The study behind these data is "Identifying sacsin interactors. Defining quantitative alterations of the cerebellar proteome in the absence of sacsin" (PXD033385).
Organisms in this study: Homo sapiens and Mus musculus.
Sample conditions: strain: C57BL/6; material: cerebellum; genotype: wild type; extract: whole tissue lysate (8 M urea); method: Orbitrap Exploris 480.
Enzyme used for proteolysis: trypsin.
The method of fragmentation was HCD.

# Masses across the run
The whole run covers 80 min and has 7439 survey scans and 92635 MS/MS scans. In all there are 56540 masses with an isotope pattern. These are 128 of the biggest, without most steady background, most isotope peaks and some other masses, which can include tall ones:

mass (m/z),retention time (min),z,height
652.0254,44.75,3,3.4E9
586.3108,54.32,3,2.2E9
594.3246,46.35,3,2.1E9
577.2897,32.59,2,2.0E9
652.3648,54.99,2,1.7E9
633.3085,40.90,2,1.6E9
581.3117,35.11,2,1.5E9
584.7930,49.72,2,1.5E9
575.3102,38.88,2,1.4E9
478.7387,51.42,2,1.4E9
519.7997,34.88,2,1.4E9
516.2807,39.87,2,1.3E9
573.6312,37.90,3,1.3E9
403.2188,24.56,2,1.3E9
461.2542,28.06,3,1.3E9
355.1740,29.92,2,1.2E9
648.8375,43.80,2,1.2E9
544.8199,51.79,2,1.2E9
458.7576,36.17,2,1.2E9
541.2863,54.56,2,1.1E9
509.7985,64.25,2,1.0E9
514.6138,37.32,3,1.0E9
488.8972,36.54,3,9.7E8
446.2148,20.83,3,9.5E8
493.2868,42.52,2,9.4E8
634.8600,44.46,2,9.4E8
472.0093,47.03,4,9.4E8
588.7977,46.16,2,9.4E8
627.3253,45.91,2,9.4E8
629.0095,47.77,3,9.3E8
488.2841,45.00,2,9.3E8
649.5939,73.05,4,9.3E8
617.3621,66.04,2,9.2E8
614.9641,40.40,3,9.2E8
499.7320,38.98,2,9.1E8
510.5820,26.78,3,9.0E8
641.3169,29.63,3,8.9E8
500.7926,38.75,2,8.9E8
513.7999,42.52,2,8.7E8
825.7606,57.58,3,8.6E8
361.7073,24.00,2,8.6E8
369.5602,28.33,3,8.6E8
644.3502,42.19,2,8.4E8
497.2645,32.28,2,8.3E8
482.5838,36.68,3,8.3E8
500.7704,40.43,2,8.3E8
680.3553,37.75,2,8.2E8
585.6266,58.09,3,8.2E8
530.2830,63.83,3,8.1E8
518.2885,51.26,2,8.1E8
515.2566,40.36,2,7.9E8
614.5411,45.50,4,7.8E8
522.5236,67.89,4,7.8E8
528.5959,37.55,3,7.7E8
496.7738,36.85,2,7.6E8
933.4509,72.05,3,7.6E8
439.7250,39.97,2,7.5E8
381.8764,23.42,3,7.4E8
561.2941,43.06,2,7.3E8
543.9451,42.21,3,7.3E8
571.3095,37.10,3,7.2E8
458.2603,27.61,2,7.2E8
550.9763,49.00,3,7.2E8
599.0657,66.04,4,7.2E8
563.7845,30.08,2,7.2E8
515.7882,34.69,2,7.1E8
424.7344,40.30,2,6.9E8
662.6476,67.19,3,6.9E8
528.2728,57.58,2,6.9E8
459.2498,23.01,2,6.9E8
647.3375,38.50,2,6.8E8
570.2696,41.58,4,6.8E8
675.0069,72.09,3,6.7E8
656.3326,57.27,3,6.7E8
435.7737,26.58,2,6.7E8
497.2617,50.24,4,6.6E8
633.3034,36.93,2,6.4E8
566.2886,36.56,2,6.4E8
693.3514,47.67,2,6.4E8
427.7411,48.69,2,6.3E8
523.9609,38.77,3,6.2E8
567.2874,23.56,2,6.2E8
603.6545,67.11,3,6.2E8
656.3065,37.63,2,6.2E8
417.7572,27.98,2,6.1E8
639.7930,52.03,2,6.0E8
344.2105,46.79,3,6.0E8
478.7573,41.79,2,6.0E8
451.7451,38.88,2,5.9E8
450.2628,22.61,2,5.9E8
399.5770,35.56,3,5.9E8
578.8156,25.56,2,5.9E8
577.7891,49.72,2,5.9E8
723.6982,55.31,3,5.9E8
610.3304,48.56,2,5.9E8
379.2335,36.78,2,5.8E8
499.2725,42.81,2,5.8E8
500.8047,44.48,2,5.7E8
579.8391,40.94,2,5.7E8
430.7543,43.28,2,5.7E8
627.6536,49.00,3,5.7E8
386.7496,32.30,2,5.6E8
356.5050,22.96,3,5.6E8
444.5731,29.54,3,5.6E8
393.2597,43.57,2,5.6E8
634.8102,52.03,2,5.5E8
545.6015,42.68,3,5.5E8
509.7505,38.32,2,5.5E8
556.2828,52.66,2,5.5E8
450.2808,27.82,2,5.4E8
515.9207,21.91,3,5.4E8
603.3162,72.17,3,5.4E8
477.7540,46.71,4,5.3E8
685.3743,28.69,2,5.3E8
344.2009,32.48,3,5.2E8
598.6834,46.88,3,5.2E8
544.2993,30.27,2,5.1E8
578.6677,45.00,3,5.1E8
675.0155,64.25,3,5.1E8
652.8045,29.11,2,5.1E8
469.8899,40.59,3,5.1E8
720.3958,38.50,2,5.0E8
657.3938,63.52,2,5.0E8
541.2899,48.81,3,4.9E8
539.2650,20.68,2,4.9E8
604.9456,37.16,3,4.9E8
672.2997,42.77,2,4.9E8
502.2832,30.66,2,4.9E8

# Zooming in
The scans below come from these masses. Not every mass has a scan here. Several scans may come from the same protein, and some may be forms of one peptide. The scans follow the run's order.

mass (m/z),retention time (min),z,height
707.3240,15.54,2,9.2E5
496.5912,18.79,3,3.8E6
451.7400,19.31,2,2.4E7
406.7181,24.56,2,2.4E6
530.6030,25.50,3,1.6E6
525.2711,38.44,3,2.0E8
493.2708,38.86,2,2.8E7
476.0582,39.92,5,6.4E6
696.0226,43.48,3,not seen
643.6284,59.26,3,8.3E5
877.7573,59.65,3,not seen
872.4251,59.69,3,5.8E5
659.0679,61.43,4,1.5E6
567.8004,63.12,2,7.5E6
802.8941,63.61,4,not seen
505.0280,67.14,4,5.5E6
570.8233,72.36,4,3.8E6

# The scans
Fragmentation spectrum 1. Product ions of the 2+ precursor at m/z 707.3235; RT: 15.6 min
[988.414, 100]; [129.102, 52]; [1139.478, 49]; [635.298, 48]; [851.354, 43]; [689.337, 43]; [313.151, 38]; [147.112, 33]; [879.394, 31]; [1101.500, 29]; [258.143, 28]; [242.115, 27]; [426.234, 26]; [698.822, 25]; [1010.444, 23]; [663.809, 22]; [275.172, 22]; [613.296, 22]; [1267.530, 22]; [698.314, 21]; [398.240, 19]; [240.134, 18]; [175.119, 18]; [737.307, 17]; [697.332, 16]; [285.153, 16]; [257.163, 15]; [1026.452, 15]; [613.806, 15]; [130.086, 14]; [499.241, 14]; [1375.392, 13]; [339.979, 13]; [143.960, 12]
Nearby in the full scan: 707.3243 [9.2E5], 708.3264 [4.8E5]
Hits:
  SGPALHNSDMEQK: almost certain
Protein: Protein phosphatase 1 regulatory subunit 17 (Ppp1r17, Q9Z2E4)
Identified fragments: y1 = 147.112 | y2 = 275.172 | y6 = 737.307 | y7 = 851.354 | y8 = 988.414 | y9 = 1101.500 | y11^2 = 635.298 | y12^2 = 663.809 | b3 = 242.115 | b4 = 313.151 | b5 = 426.234 | b9 = 879.394 | b10 = 1010.444 | b11 = 1139.478 | b12 = 1267.530 | y1-H2O = 129.102 | y1-NH3 = 130.086 | y2-H2O = 257.163 | y2-NH3 = 258.143 | a4 = 285.153 | a5 = 398.240 | p-H2O^2 = 698.314 | p-H2O^2 isotope = 698.822

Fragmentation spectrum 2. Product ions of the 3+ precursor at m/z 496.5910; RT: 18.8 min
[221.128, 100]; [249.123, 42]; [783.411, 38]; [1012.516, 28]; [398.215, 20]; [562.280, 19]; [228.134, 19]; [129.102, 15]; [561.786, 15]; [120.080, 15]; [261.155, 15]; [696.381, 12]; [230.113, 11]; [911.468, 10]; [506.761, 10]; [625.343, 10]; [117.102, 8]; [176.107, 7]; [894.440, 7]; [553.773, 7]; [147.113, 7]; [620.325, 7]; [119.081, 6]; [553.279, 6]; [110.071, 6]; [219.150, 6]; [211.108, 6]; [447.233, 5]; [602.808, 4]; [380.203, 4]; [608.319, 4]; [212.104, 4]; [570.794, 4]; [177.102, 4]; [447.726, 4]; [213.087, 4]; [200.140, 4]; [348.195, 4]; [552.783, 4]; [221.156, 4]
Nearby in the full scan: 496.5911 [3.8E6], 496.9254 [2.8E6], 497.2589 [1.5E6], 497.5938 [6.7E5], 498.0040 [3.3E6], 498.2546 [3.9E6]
Hits:
  TFVQTQSAQVHGGK: almost certain
Protein: a variant or close relative of Protein unc-13 homolog A (Unc13a, Q4KUS2)
Identified fragments: y1 = 147.113 | y3 = 261.155 | y4 = 398.215 | y6 = 625.343 | y7 = 696.381 | y8 = 783.411 | y9 = 911.468 | y10 = 1012.516 | y10^2 = 506.761 | y11^2 = 570.794 | y12^2 = 620.325 | b2 = 249.123 | b3 = 348.195 | y1-H2O = 129.102 | y4-H2O = 380.203 | y6-NH3 = 608.319 | y9-NH3 = 894.440 | y9-H2O^2 = 447.233 | y9-NH3^2 = 447.726 | y11-H2O^2 = 561.786 | y11-NH3^2 = 562.280 | a2 = 221.128 | VQ-CO internal = 200.140 | QT-H2O internal = 212.104 | VQ internal = 228.134 | QT internal = 230.113 | H immonium = 110.071 | F immonium = 120.080

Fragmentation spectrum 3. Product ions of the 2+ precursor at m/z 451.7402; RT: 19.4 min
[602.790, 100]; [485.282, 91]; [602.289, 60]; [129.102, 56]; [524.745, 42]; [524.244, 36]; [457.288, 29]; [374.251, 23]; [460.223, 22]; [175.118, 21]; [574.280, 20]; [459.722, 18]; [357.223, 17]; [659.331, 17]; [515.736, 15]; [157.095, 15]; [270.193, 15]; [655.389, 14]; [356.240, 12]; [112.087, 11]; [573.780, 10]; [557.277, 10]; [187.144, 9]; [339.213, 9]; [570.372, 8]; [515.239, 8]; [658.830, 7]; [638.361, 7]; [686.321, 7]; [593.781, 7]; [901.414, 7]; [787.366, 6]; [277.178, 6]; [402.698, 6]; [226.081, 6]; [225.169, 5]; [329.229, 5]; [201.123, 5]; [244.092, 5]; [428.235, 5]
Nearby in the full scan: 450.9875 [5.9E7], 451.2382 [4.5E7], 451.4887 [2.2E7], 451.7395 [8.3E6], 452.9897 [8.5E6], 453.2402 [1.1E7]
Hits: no peptide assigned

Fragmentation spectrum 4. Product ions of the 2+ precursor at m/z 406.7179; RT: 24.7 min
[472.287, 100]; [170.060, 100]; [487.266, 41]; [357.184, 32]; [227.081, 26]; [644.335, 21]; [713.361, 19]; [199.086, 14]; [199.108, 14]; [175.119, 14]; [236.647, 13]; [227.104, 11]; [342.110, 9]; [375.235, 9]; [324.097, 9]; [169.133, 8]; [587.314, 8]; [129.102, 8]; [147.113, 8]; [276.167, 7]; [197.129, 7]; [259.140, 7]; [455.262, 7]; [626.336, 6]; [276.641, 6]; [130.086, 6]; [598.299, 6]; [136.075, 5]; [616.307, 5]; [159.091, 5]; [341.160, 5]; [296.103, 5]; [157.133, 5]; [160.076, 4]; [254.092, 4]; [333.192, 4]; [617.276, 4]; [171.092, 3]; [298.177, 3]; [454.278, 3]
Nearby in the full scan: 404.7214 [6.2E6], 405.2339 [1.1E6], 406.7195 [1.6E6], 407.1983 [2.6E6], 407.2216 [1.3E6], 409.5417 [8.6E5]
Hits:
  VPEPGWK: almost certain
Protein: NADH dehydrogenase (Ubiquinone) flavoprotein 3 (Ndufv3, Q91WP8)
Identified fragments: y1 = 147.113 | y2 = 333.192 | y4 = 487.266 | y5 = 616.307 | y6 = 713.361 | y6^2 = 357.184 | b2 = 197.129 | y1-H2O = 129.102 | y1-NH3 = 130.086 | y5-H2O = 598.299 | a2 = 169.133 | a3 = 298.177 | PGW internal = 341.160 | W immonium = 159.091

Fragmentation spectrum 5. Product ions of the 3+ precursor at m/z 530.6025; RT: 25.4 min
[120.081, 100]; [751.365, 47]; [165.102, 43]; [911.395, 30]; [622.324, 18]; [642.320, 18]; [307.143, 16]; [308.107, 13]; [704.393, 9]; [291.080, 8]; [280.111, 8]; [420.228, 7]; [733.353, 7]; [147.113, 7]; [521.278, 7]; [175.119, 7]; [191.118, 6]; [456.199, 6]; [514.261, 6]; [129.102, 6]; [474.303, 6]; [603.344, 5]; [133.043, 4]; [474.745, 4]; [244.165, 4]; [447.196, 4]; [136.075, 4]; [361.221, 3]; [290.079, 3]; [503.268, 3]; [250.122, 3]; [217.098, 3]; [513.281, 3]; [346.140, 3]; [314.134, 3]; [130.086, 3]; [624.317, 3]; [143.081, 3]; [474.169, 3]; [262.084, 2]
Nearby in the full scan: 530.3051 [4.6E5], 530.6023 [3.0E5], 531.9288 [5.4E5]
Hits:
  ERLDQPM[Oxidation]TEIVSR: almost certain
Protein: Ubiquitin-like modifier-activating enzyme 1 (Uba1, Q02053)
Identified fragments: y1 = 175.119 | y3 = 361.221 | y4 = 474.303 | y5 = 603.344 | y6 = 704.393 | y8^2 = 474.745 | b4 = 514.261 | b5 = 642.320 | b3-H2O^2 = 191.118

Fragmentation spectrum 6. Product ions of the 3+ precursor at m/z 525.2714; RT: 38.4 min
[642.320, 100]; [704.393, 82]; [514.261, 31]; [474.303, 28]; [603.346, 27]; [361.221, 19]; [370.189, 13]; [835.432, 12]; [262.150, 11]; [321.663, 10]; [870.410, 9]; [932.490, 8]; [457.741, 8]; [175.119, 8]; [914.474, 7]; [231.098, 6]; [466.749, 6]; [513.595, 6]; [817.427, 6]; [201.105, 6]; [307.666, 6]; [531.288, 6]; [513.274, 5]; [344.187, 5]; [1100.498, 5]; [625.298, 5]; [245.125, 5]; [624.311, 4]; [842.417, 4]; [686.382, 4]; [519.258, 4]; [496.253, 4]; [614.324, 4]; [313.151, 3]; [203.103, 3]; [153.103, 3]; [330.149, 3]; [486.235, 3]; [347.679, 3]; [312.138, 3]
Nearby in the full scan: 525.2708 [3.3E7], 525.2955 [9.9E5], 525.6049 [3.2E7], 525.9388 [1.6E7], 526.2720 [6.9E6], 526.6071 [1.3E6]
Against scan 5, the neutral mass is about 15.99 Da lighter. Shared peaks include that scan's b4, b5, y1, y3, y4, y5 and y6. Shifted by that mass, divided by the ion's charge: that scan's y8^2 to 466.749.
Hits:
  ERLDQPMTEIVSR: almost certain
Protein: Ubiquitin-like modifier-activating enzyme 1 (Uba1, Q02053)
Identified fragments: y1 = 175.119 | y2 = 262.150 | y3 = 361.221 | y4 = 474.303 | y5 = 603.346 | y6 = 704.393 | y7 = 835.432 | y8 = 932.490 | y8^2 = 466.749 | b4 = 514.261 | b5 = 642.320 | b5^2 = 321.663 | b6^2 = 370.189 | b7 = 870.410 | b8^2 = 486.235 | b9 = 1100.498 | y2-NH3 = 245.125 | y6-H2O = 686.382 | y7-H2O = 817.427 | y8-H2O = 914.474 | y8-H2O^2 = 457.741 | b4-H2O = 496.253 | b5-H2O = 624.311 | b5-NH3 = 625.298 | b5-NH3^2 = 313.151 | a5 = 614.324 | a7 = 842.417 | TE-CO internal = 203.103 | TE internal = 231.098 | PMT-H2O internal = 312.138 | PMT internal = 330.149 | RLDQ internal = 513.274

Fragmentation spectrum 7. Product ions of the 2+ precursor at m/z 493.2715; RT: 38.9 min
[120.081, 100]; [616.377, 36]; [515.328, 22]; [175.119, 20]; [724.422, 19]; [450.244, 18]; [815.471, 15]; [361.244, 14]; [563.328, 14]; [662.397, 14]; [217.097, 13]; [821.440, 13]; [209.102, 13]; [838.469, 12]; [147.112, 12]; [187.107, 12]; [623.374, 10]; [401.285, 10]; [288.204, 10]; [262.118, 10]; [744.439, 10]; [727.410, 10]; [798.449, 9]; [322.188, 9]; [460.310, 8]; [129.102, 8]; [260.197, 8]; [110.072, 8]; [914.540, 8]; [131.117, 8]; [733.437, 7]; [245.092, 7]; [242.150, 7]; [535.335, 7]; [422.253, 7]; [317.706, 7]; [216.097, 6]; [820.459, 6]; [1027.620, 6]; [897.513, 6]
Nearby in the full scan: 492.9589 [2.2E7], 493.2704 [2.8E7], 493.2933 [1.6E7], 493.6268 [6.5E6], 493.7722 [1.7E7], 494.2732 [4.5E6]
Hits:
  FNTYVTLK: almost certain
Protein: Protein unc-13 homolog A (Unc13a, Q4KUS2) (or a close relative)
Identified fragments: y1 = 147.112 | y2 = 260.197 | y3 = 361.244 | y4 = 460.310 | y5 = 623.374 | y6 = 724.422 | y7 = 838.469 | b2 = 262.118 | y1-H2O = 129.102 | y7-H2O = 820.459 | y7-NH3 = 821.440 | b2-NH3 = 245.092 | NT internal = 216.097 | F immonium = 120.081
Probably co-isolated: LQAHLVAQTNLLR (3+), giving y1 = 175.119 | b2 = 242.150 | y2 = 288.204 | y3 = 401.285 | b4 = 450.244 | y4 = 515.328 | b5 = 563.328 | y5 = 616.377 | b6 = 662.397 | b7 = 733.437 | y6 = 744.439 | y7 = 815.471 | y8 = 914.540 | y9 = 1027.620

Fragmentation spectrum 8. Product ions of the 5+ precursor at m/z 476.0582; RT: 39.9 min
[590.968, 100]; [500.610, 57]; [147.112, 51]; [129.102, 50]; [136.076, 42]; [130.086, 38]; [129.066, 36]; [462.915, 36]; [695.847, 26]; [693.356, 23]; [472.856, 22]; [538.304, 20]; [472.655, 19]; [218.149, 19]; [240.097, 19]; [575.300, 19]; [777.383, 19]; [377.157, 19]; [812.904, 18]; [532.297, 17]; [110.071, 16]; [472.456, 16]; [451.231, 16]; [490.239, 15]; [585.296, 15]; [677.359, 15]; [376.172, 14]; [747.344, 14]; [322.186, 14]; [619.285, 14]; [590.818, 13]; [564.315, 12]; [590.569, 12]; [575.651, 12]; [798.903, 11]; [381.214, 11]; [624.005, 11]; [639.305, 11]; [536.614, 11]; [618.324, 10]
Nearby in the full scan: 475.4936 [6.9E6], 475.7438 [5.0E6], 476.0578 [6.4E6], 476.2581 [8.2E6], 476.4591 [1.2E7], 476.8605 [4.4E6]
Hits:
  QQHIEQLLAERDLERAEVAK: highly likely
Protein: CAP-Gly domain-containing linker protein 1 (Clip1, Q922J3) (or a close relative)
Identified fragments: y1 = 147.112 | y2 = 218.149 | y12^3 = 462.915 | y13^3 = 500.610 | y14^3 = 538.304 | y16^3 = 624.005 | y1-H2O = 129.102 | y1-NH3 = 130.086 | b2-NH3 = 240.097 | b3-H2O = 376.172 | b3-NH3 = 377.157 | b4-NH3 = 490.239 | b5-NH3 = 619.285 | b6-NH3 = 747.344 | p-H2O^5 = 472.456 | p-NH3^5 = 472.655 | H immonium = 110.071 | p-NH3^5 isotope = 472.856

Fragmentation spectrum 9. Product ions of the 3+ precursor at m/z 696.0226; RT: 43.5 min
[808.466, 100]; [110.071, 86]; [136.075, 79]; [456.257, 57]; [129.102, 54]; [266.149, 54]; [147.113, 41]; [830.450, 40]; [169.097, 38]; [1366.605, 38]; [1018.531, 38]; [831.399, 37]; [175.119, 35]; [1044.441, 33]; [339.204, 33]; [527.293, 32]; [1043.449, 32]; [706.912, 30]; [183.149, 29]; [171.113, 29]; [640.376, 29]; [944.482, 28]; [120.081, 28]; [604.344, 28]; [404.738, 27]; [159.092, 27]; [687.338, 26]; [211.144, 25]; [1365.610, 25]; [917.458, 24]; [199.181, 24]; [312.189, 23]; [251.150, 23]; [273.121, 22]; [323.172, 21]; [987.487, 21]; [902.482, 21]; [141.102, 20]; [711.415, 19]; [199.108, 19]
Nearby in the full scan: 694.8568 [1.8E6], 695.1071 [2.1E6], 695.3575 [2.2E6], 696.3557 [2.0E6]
Hits:
  TPLIDLC[Carbamidomethyl]DGQAEQAAKVEK: highly likely
Protein: Constitutive coactivator of PPAR-gamma-like protein 1 (FAM120A, Q6A0A9)
Identified fragments: y1 = 147.113 | y8 = 902.482 | y15^2 = 831.399 | y17^2 = 944.482 | b2 = 199.108 | b3 = 312.189 | y1-H2O = 129.102 | a2 = 171.113

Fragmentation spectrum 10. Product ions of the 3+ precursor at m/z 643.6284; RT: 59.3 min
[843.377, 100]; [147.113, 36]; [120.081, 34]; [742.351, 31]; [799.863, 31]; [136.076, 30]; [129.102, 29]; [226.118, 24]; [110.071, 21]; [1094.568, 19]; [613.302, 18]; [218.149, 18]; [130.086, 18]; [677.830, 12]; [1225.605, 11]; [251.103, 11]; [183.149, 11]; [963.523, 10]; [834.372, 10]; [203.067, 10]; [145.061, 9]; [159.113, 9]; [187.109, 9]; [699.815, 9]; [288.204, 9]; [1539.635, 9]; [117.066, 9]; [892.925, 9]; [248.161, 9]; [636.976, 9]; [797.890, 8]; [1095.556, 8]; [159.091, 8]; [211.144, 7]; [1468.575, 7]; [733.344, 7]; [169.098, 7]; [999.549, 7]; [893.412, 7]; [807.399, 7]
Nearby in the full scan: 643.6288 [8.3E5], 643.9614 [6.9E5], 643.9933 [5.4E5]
Hits:
  GSVSDEEMMELREAFAK: almost certain
Protein: Plastin-2 (Lcp1, Q61233)
Identified fragments: y1 = 147.113 | y2 = 218.149 | y8 = 963.523 | y9 = 1094.568 | y10 = 1225.605 | y10^2 = 613.302 | y11^2 = 677.830 | y12^2 = 742.351 | y13^2 = 799.863 | y14^2 = 843.377 | b2 = 145.061 | y1-H2O = 129.102 | y1-NH3 = 130.086 | y12-H2O^2 = 733.344 | y14-H2O^2 = 834.372 | b3-H2O = 226.118 | a2 = 117.066 | SV-CO internal = 159.113 | SV-H2O internal = 169.098 | SV internal = 187.109 | SD internal = 203.067 | F immonium = 120.081

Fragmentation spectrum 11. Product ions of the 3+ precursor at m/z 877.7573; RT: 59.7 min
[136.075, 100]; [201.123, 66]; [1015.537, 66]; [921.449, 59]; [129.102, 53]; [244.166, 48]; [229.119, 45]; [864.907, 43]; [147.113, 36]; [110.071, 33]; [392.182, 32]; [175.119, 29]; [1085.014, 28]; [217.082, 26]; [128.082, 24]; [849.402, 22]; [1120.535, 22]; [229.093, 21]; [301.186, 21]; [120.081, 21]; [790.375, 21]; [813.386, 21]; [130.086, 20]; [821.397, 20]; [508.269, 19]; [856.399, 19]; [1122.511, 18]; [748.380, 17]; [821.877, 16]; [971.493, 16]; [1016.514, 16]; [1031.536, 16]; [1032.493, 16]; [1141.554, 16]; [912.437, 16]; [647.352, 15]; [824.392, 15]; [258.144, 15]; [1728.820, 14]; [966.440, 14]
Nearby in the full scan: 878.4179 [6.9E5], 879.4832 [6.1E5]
Hits:
  DLYANNVLSGGTTM[Oxidation]YPGIADRMQK: highly likely
Protein: Actin, alpha cardiac muscle 1 (Actc1, P68033) (or a close relative)
Identified fragments: y1 = 147.113 | y6 = 748.380 | y9 = 1015.537 | y9^2 = 508.269 | y15^2 = 821.397 | y16 = 1728.820 | y16^2 = 864.907 | y17^2 = 921.449 | y20^2 = 1085.014 | y21^2 = 1120.535 | b2 = 229.119 | b3 = 392.182 | b7 = 790.375 | y1-H2O = 129.102 | y1-NH3 = 130.086 | y2-NH3 = 258.144 | y16-NH3^2 = 856.399 | y17-H2O^2 = 912.437 | a2 = 201.123 | NN internal = 229.093 | Y immonium = 136.075

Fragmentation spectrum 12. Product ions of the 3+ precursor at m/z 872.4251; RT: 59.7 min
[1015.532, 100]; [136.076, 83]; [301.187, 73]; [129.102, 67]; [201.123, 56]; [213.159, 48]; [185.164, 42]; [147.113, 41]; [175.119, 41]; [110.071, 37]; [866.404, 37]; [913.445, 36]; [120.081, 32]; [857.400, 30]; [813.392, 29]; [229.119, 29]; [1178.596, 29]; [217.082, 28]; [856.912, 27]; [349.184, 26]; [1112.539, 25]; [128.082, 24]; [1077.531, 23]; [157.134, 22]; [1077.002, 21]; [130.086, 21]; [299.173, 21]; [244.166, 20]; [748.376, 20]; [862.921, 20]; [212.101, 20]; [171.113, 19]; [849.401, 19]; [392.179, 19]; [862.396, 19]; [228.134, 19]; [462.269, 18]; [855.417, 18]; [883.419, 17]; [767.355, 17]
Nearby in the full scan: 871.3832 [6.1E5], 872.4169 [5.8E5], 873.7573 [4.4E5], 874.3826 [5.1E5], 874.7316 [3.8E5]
Relative to scan 11, this peptide measures about 16.00 Da lighter. Recurring here: that scan's b2, b3, y1, y6 and y9. Moved by the same mass, divided by the ion's charge: scan 11's y15^2 to 813.392, y16^2 to 856.912, y17^2 to 913.445, y21^2 to 1112.539.
Hits:
  DLYANNVLSGGTTMYPGIADRMQK: highly likely
Protein: Actin, alpha cardiac muscle 1 (Actc1, P68033) (or a close relative)
Identified fragments: y1 = 147.113 | y6 = 748.376 | y9 = 1015.532 | y10 = 1178.596 | y15^2 = 813.392 | y16^2 = 856.912 | y17^2 = 913.445 | y21^2 = 1112.539 | b2 = 229.119 | b3 = 392.179 | y1-H2O = 129.102 | y1-NH3 = 130.086 | a2 = 201.123 | p-H2O^3 = 866.404 | GI internal = 171.113 | VL-CO internal = 185.164 | VL internal = 213.159 | Y immonium = 136.076

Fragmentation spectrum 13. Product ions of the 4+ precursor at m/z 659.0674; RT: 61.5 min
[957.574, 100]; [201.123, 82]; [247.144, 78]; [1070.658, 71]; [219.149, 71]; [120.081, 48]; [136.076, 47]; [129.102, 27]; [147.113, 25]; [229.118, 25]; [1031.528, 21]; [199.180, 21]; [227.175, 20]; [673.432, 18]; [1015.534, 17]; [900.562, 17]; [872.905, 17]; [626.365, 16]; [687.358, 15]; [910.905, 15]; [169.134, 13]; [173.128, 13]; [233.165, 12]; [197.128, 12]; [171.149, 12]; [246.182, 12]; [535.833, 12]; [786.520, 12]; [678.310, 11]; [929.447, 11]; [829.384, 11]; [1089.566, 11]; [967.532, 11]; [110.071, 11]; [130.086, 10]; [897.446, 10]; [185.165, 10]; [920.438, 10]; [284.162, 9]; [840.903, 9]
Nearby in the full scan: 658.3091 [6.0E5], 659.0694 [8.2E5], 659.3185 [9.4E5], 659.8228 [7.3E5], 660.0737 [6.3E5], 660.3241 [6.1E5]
Hits:
  DLYANNVLSGGTTMYP[Oxidation]GIADRMQK at M+2: less likely
  DLYANNVLSGGTTM[Oxidation]YPGIADRMQK at M+2: less likely
  DLYANNVLSGGTTMYPGIADRM[Oxidation]QK at M+2: less likely
Protein: Actin, alpha cardiac muscle 1 (Actc1, P68033) (or a close relative), if the peptide is right
Identified fragments (top candidate): y1 = 147.113 | y9 = 1031.528 | b2 = 229.118 | y1-H2O = 129.102 | y1-NH3 = 130.086 | a2 = 201.123 | P[Oxidation]GI internal = 284.162 | Y immonium = 136.076

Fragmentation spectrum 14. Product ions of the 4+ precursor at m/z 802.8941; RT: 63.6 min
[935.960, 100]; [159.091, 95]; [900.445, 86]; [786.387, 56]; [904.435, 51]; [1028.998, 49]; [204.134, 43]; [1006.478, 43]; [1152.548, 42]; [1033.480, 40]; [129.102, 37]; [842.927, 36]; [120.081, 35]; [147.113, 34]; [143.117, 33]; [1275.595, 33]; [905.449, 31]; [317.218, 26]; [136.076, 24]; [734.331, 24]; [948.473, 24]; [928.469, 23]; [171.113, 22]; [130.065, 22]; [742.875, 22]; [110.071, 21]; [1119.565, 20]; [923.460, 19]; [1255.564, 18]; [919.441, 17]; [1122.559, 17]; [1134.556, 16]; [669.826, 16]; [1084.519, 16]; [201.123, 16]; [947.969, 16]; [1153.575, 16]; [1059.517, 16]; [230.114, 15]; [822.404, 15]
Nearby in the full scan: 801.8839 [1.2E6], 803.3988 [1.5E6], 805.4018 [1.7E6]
Hits:
  AVTLHDQGTTQWADLSSQFYLREEDIGK: highly likely
Protein: Ubiquitin-like modifier-activating enzyme 1 (Uba1, Q02053)
Identified fragments: y1 = 147.113 | y2 = 204.134 | y3 = 317.218 | y12^2 = 742.875 | y13^2 = 786.387 | y14^2 = 842.927 | y15^2 = 900.445 | y16^2 = 935.960 | y17^2 = 1028.998 | b2 = 171.113 | b8 = 822.404 | b9 = 923.460 | b12^2 = 669.826 | y1-H2O = 129.102 | y18-NH3^2 = 1084.519 | b9-H2O = 905.449 | b11-H2O = 1134.556 | a2 = 143.117 | VT internal = 201.123 | TQ internal = 230.114 | H immonium = 110.071 | F immonium = 120.081 | Y immonium = 136.076 | W immonium = 159.091

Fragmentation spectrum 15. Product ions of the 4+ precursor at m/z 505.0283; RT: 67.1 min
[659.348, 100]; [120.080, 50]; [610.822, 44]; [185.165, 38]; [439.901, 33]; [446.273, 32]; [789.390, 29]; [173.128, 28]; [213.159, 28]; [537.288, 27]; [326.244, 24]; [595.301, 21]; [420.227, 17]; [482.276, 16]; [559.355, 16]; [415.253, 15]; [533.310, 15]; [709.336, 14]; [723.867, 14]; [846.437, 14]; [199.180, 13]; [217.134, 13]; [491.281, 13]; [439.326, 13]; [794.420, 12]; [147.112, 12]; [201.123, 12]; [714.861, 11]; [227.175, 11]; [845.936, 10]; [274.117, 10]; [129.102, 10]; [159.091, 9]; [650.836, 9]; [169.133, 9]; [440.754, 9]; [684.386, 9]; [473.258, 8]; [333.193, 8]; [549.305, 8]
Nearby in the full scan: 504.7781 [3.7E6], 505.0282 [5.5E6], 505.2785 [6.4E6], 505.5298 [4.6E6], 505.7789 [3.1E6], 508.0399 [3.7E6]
Hits:
  KLFHGTPVTIENFLSWK: almost certain
Protein: RWD domain-containing protein 1 (Rwdd1, Q9CQK7)
Identified fragments: y1 = 147.112 | y2 = 333.193 | y3 = 420.227 | y4 = 533.310 | y6 = 794.420 | b6 = 684.386 | b8^2 = 440.754 | b9^2 = 491.281 | y1-H2O = 129.102 | b9-H2O^2 = 482.276 | F immonium = 120.080 | W immonium = 159.091

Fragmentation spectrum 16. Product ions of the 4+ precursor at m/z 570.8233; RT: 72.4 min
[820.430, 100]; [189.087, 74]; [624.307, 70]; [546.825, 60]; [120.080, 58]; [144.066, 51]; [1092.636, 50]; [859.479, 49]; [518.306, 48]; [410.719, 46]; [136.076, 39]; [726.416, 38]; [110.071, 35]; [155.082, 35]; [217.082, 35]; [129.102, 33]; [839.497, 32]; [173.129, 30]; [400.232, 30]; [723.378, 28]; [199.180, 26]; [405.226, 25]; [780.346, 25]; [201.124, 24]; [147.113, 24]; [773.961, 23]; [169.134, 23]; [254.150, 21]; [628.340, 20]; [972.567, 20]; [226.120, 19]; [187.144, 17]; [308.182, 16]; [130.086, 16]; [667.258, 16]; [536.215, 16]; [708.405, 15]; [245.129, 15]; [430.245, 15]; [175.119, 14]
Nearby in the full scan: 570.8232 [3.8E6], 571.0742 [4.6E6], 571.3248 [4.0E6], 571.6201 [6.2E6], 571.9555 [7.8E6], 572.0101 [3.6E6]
Hits:
  DTPAVHIPPFIPGVISEHLIK: highly likely
Protein: Protein phosphatase 1 regulatory subunit 17 (Ppp1r17, Q9Z2E4)
Identified fragments: y1 = 147.113 | y3^2 = 187.144 | y6 = 726.416 | y7 = 839.497 | y10 = 1092.636 | y10^2 = 546.825 | y14^2 = 773.961 | b2 = 217.082 | y1-H2O = 129.102 | y1-NH3 = 130.086 | y6-H2O = 708.405 | a2 = 189.087 | PGV internal = 254.150 | PAVH internal = 405.226 | PAVHI internal = 518.306 | H immonium = 110.071 | F immonium = 120.080

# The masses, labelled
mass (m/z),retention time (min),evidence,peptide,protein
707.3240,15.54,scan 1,SGPALHNSDMEQK,Ppp1r17
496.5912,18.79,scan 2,TFVQTQSAQVHGGK,a variant or close relative of Unc13a
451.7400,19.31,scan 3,no label,-
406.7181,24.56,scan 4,VPEPGWK,Ndufv3
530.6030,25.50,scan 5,ERLDQPM[Oxidation]TEIVSR,Uba1
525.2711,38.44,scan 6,ERLDQPMTEIVSR,Uba1
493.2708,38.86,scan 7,FNTYVTLK,Unc13a (or a close relative)
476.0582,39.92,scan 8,QQHIEQLLAERDLERAEVAK,Clip1 (or a close relative)
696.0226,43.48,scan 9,TPLIDLC[Carbamidomethyl]DGQAEQAAKVEK,FAM120A
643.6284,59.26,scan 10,GSVSDEEMMELREAFAK,Lcp1
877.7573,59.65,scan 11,DLYANNVLSGGTTM[Oxidation]YPGIADRMQK,Actc1 (or a close relative)
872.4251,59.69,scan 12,DLYANNVLSGGTTMYPGIADRMQK,Actc1 (or a close relative)
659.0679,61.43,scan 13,DLYANNVLSGGTTMYP[Oxidation]GIADRMQK at M+2 (only a guess),"Actc1 (or a close relative), if the peptide is right"
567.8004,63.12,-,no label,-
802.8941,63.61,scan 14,AVTLHDQGTTQWADLSSQFYLREEDIGK,Uba1
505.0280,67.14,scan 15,KLFHGTPVTIENFLSWK,Rwdd1
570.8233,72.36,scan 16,DTPAVHIPPFIPGVISEHLIK,Ppp1r17

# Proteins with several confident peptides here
- Scans 1 and 16: 2 peptides of Protein phosphatase 1 regulatory subunit 17 (Ppp1r17, Q9Z2E4). These scans cover residues 71-91 and 104-116 of its 159 residues.
- Scans 2 and 7: 2 peptides of Protein unc-13 homolog A (Unc13a, Q4KUS2) or of its close relatives.
- Scans 5, 6 and 14: 2 peptides of Ubiquitin-like modifier-activating enzyme 1 (Uba1, Q02053). These scans cover residues 98-125 and 1009-1021 of its 1058 residues.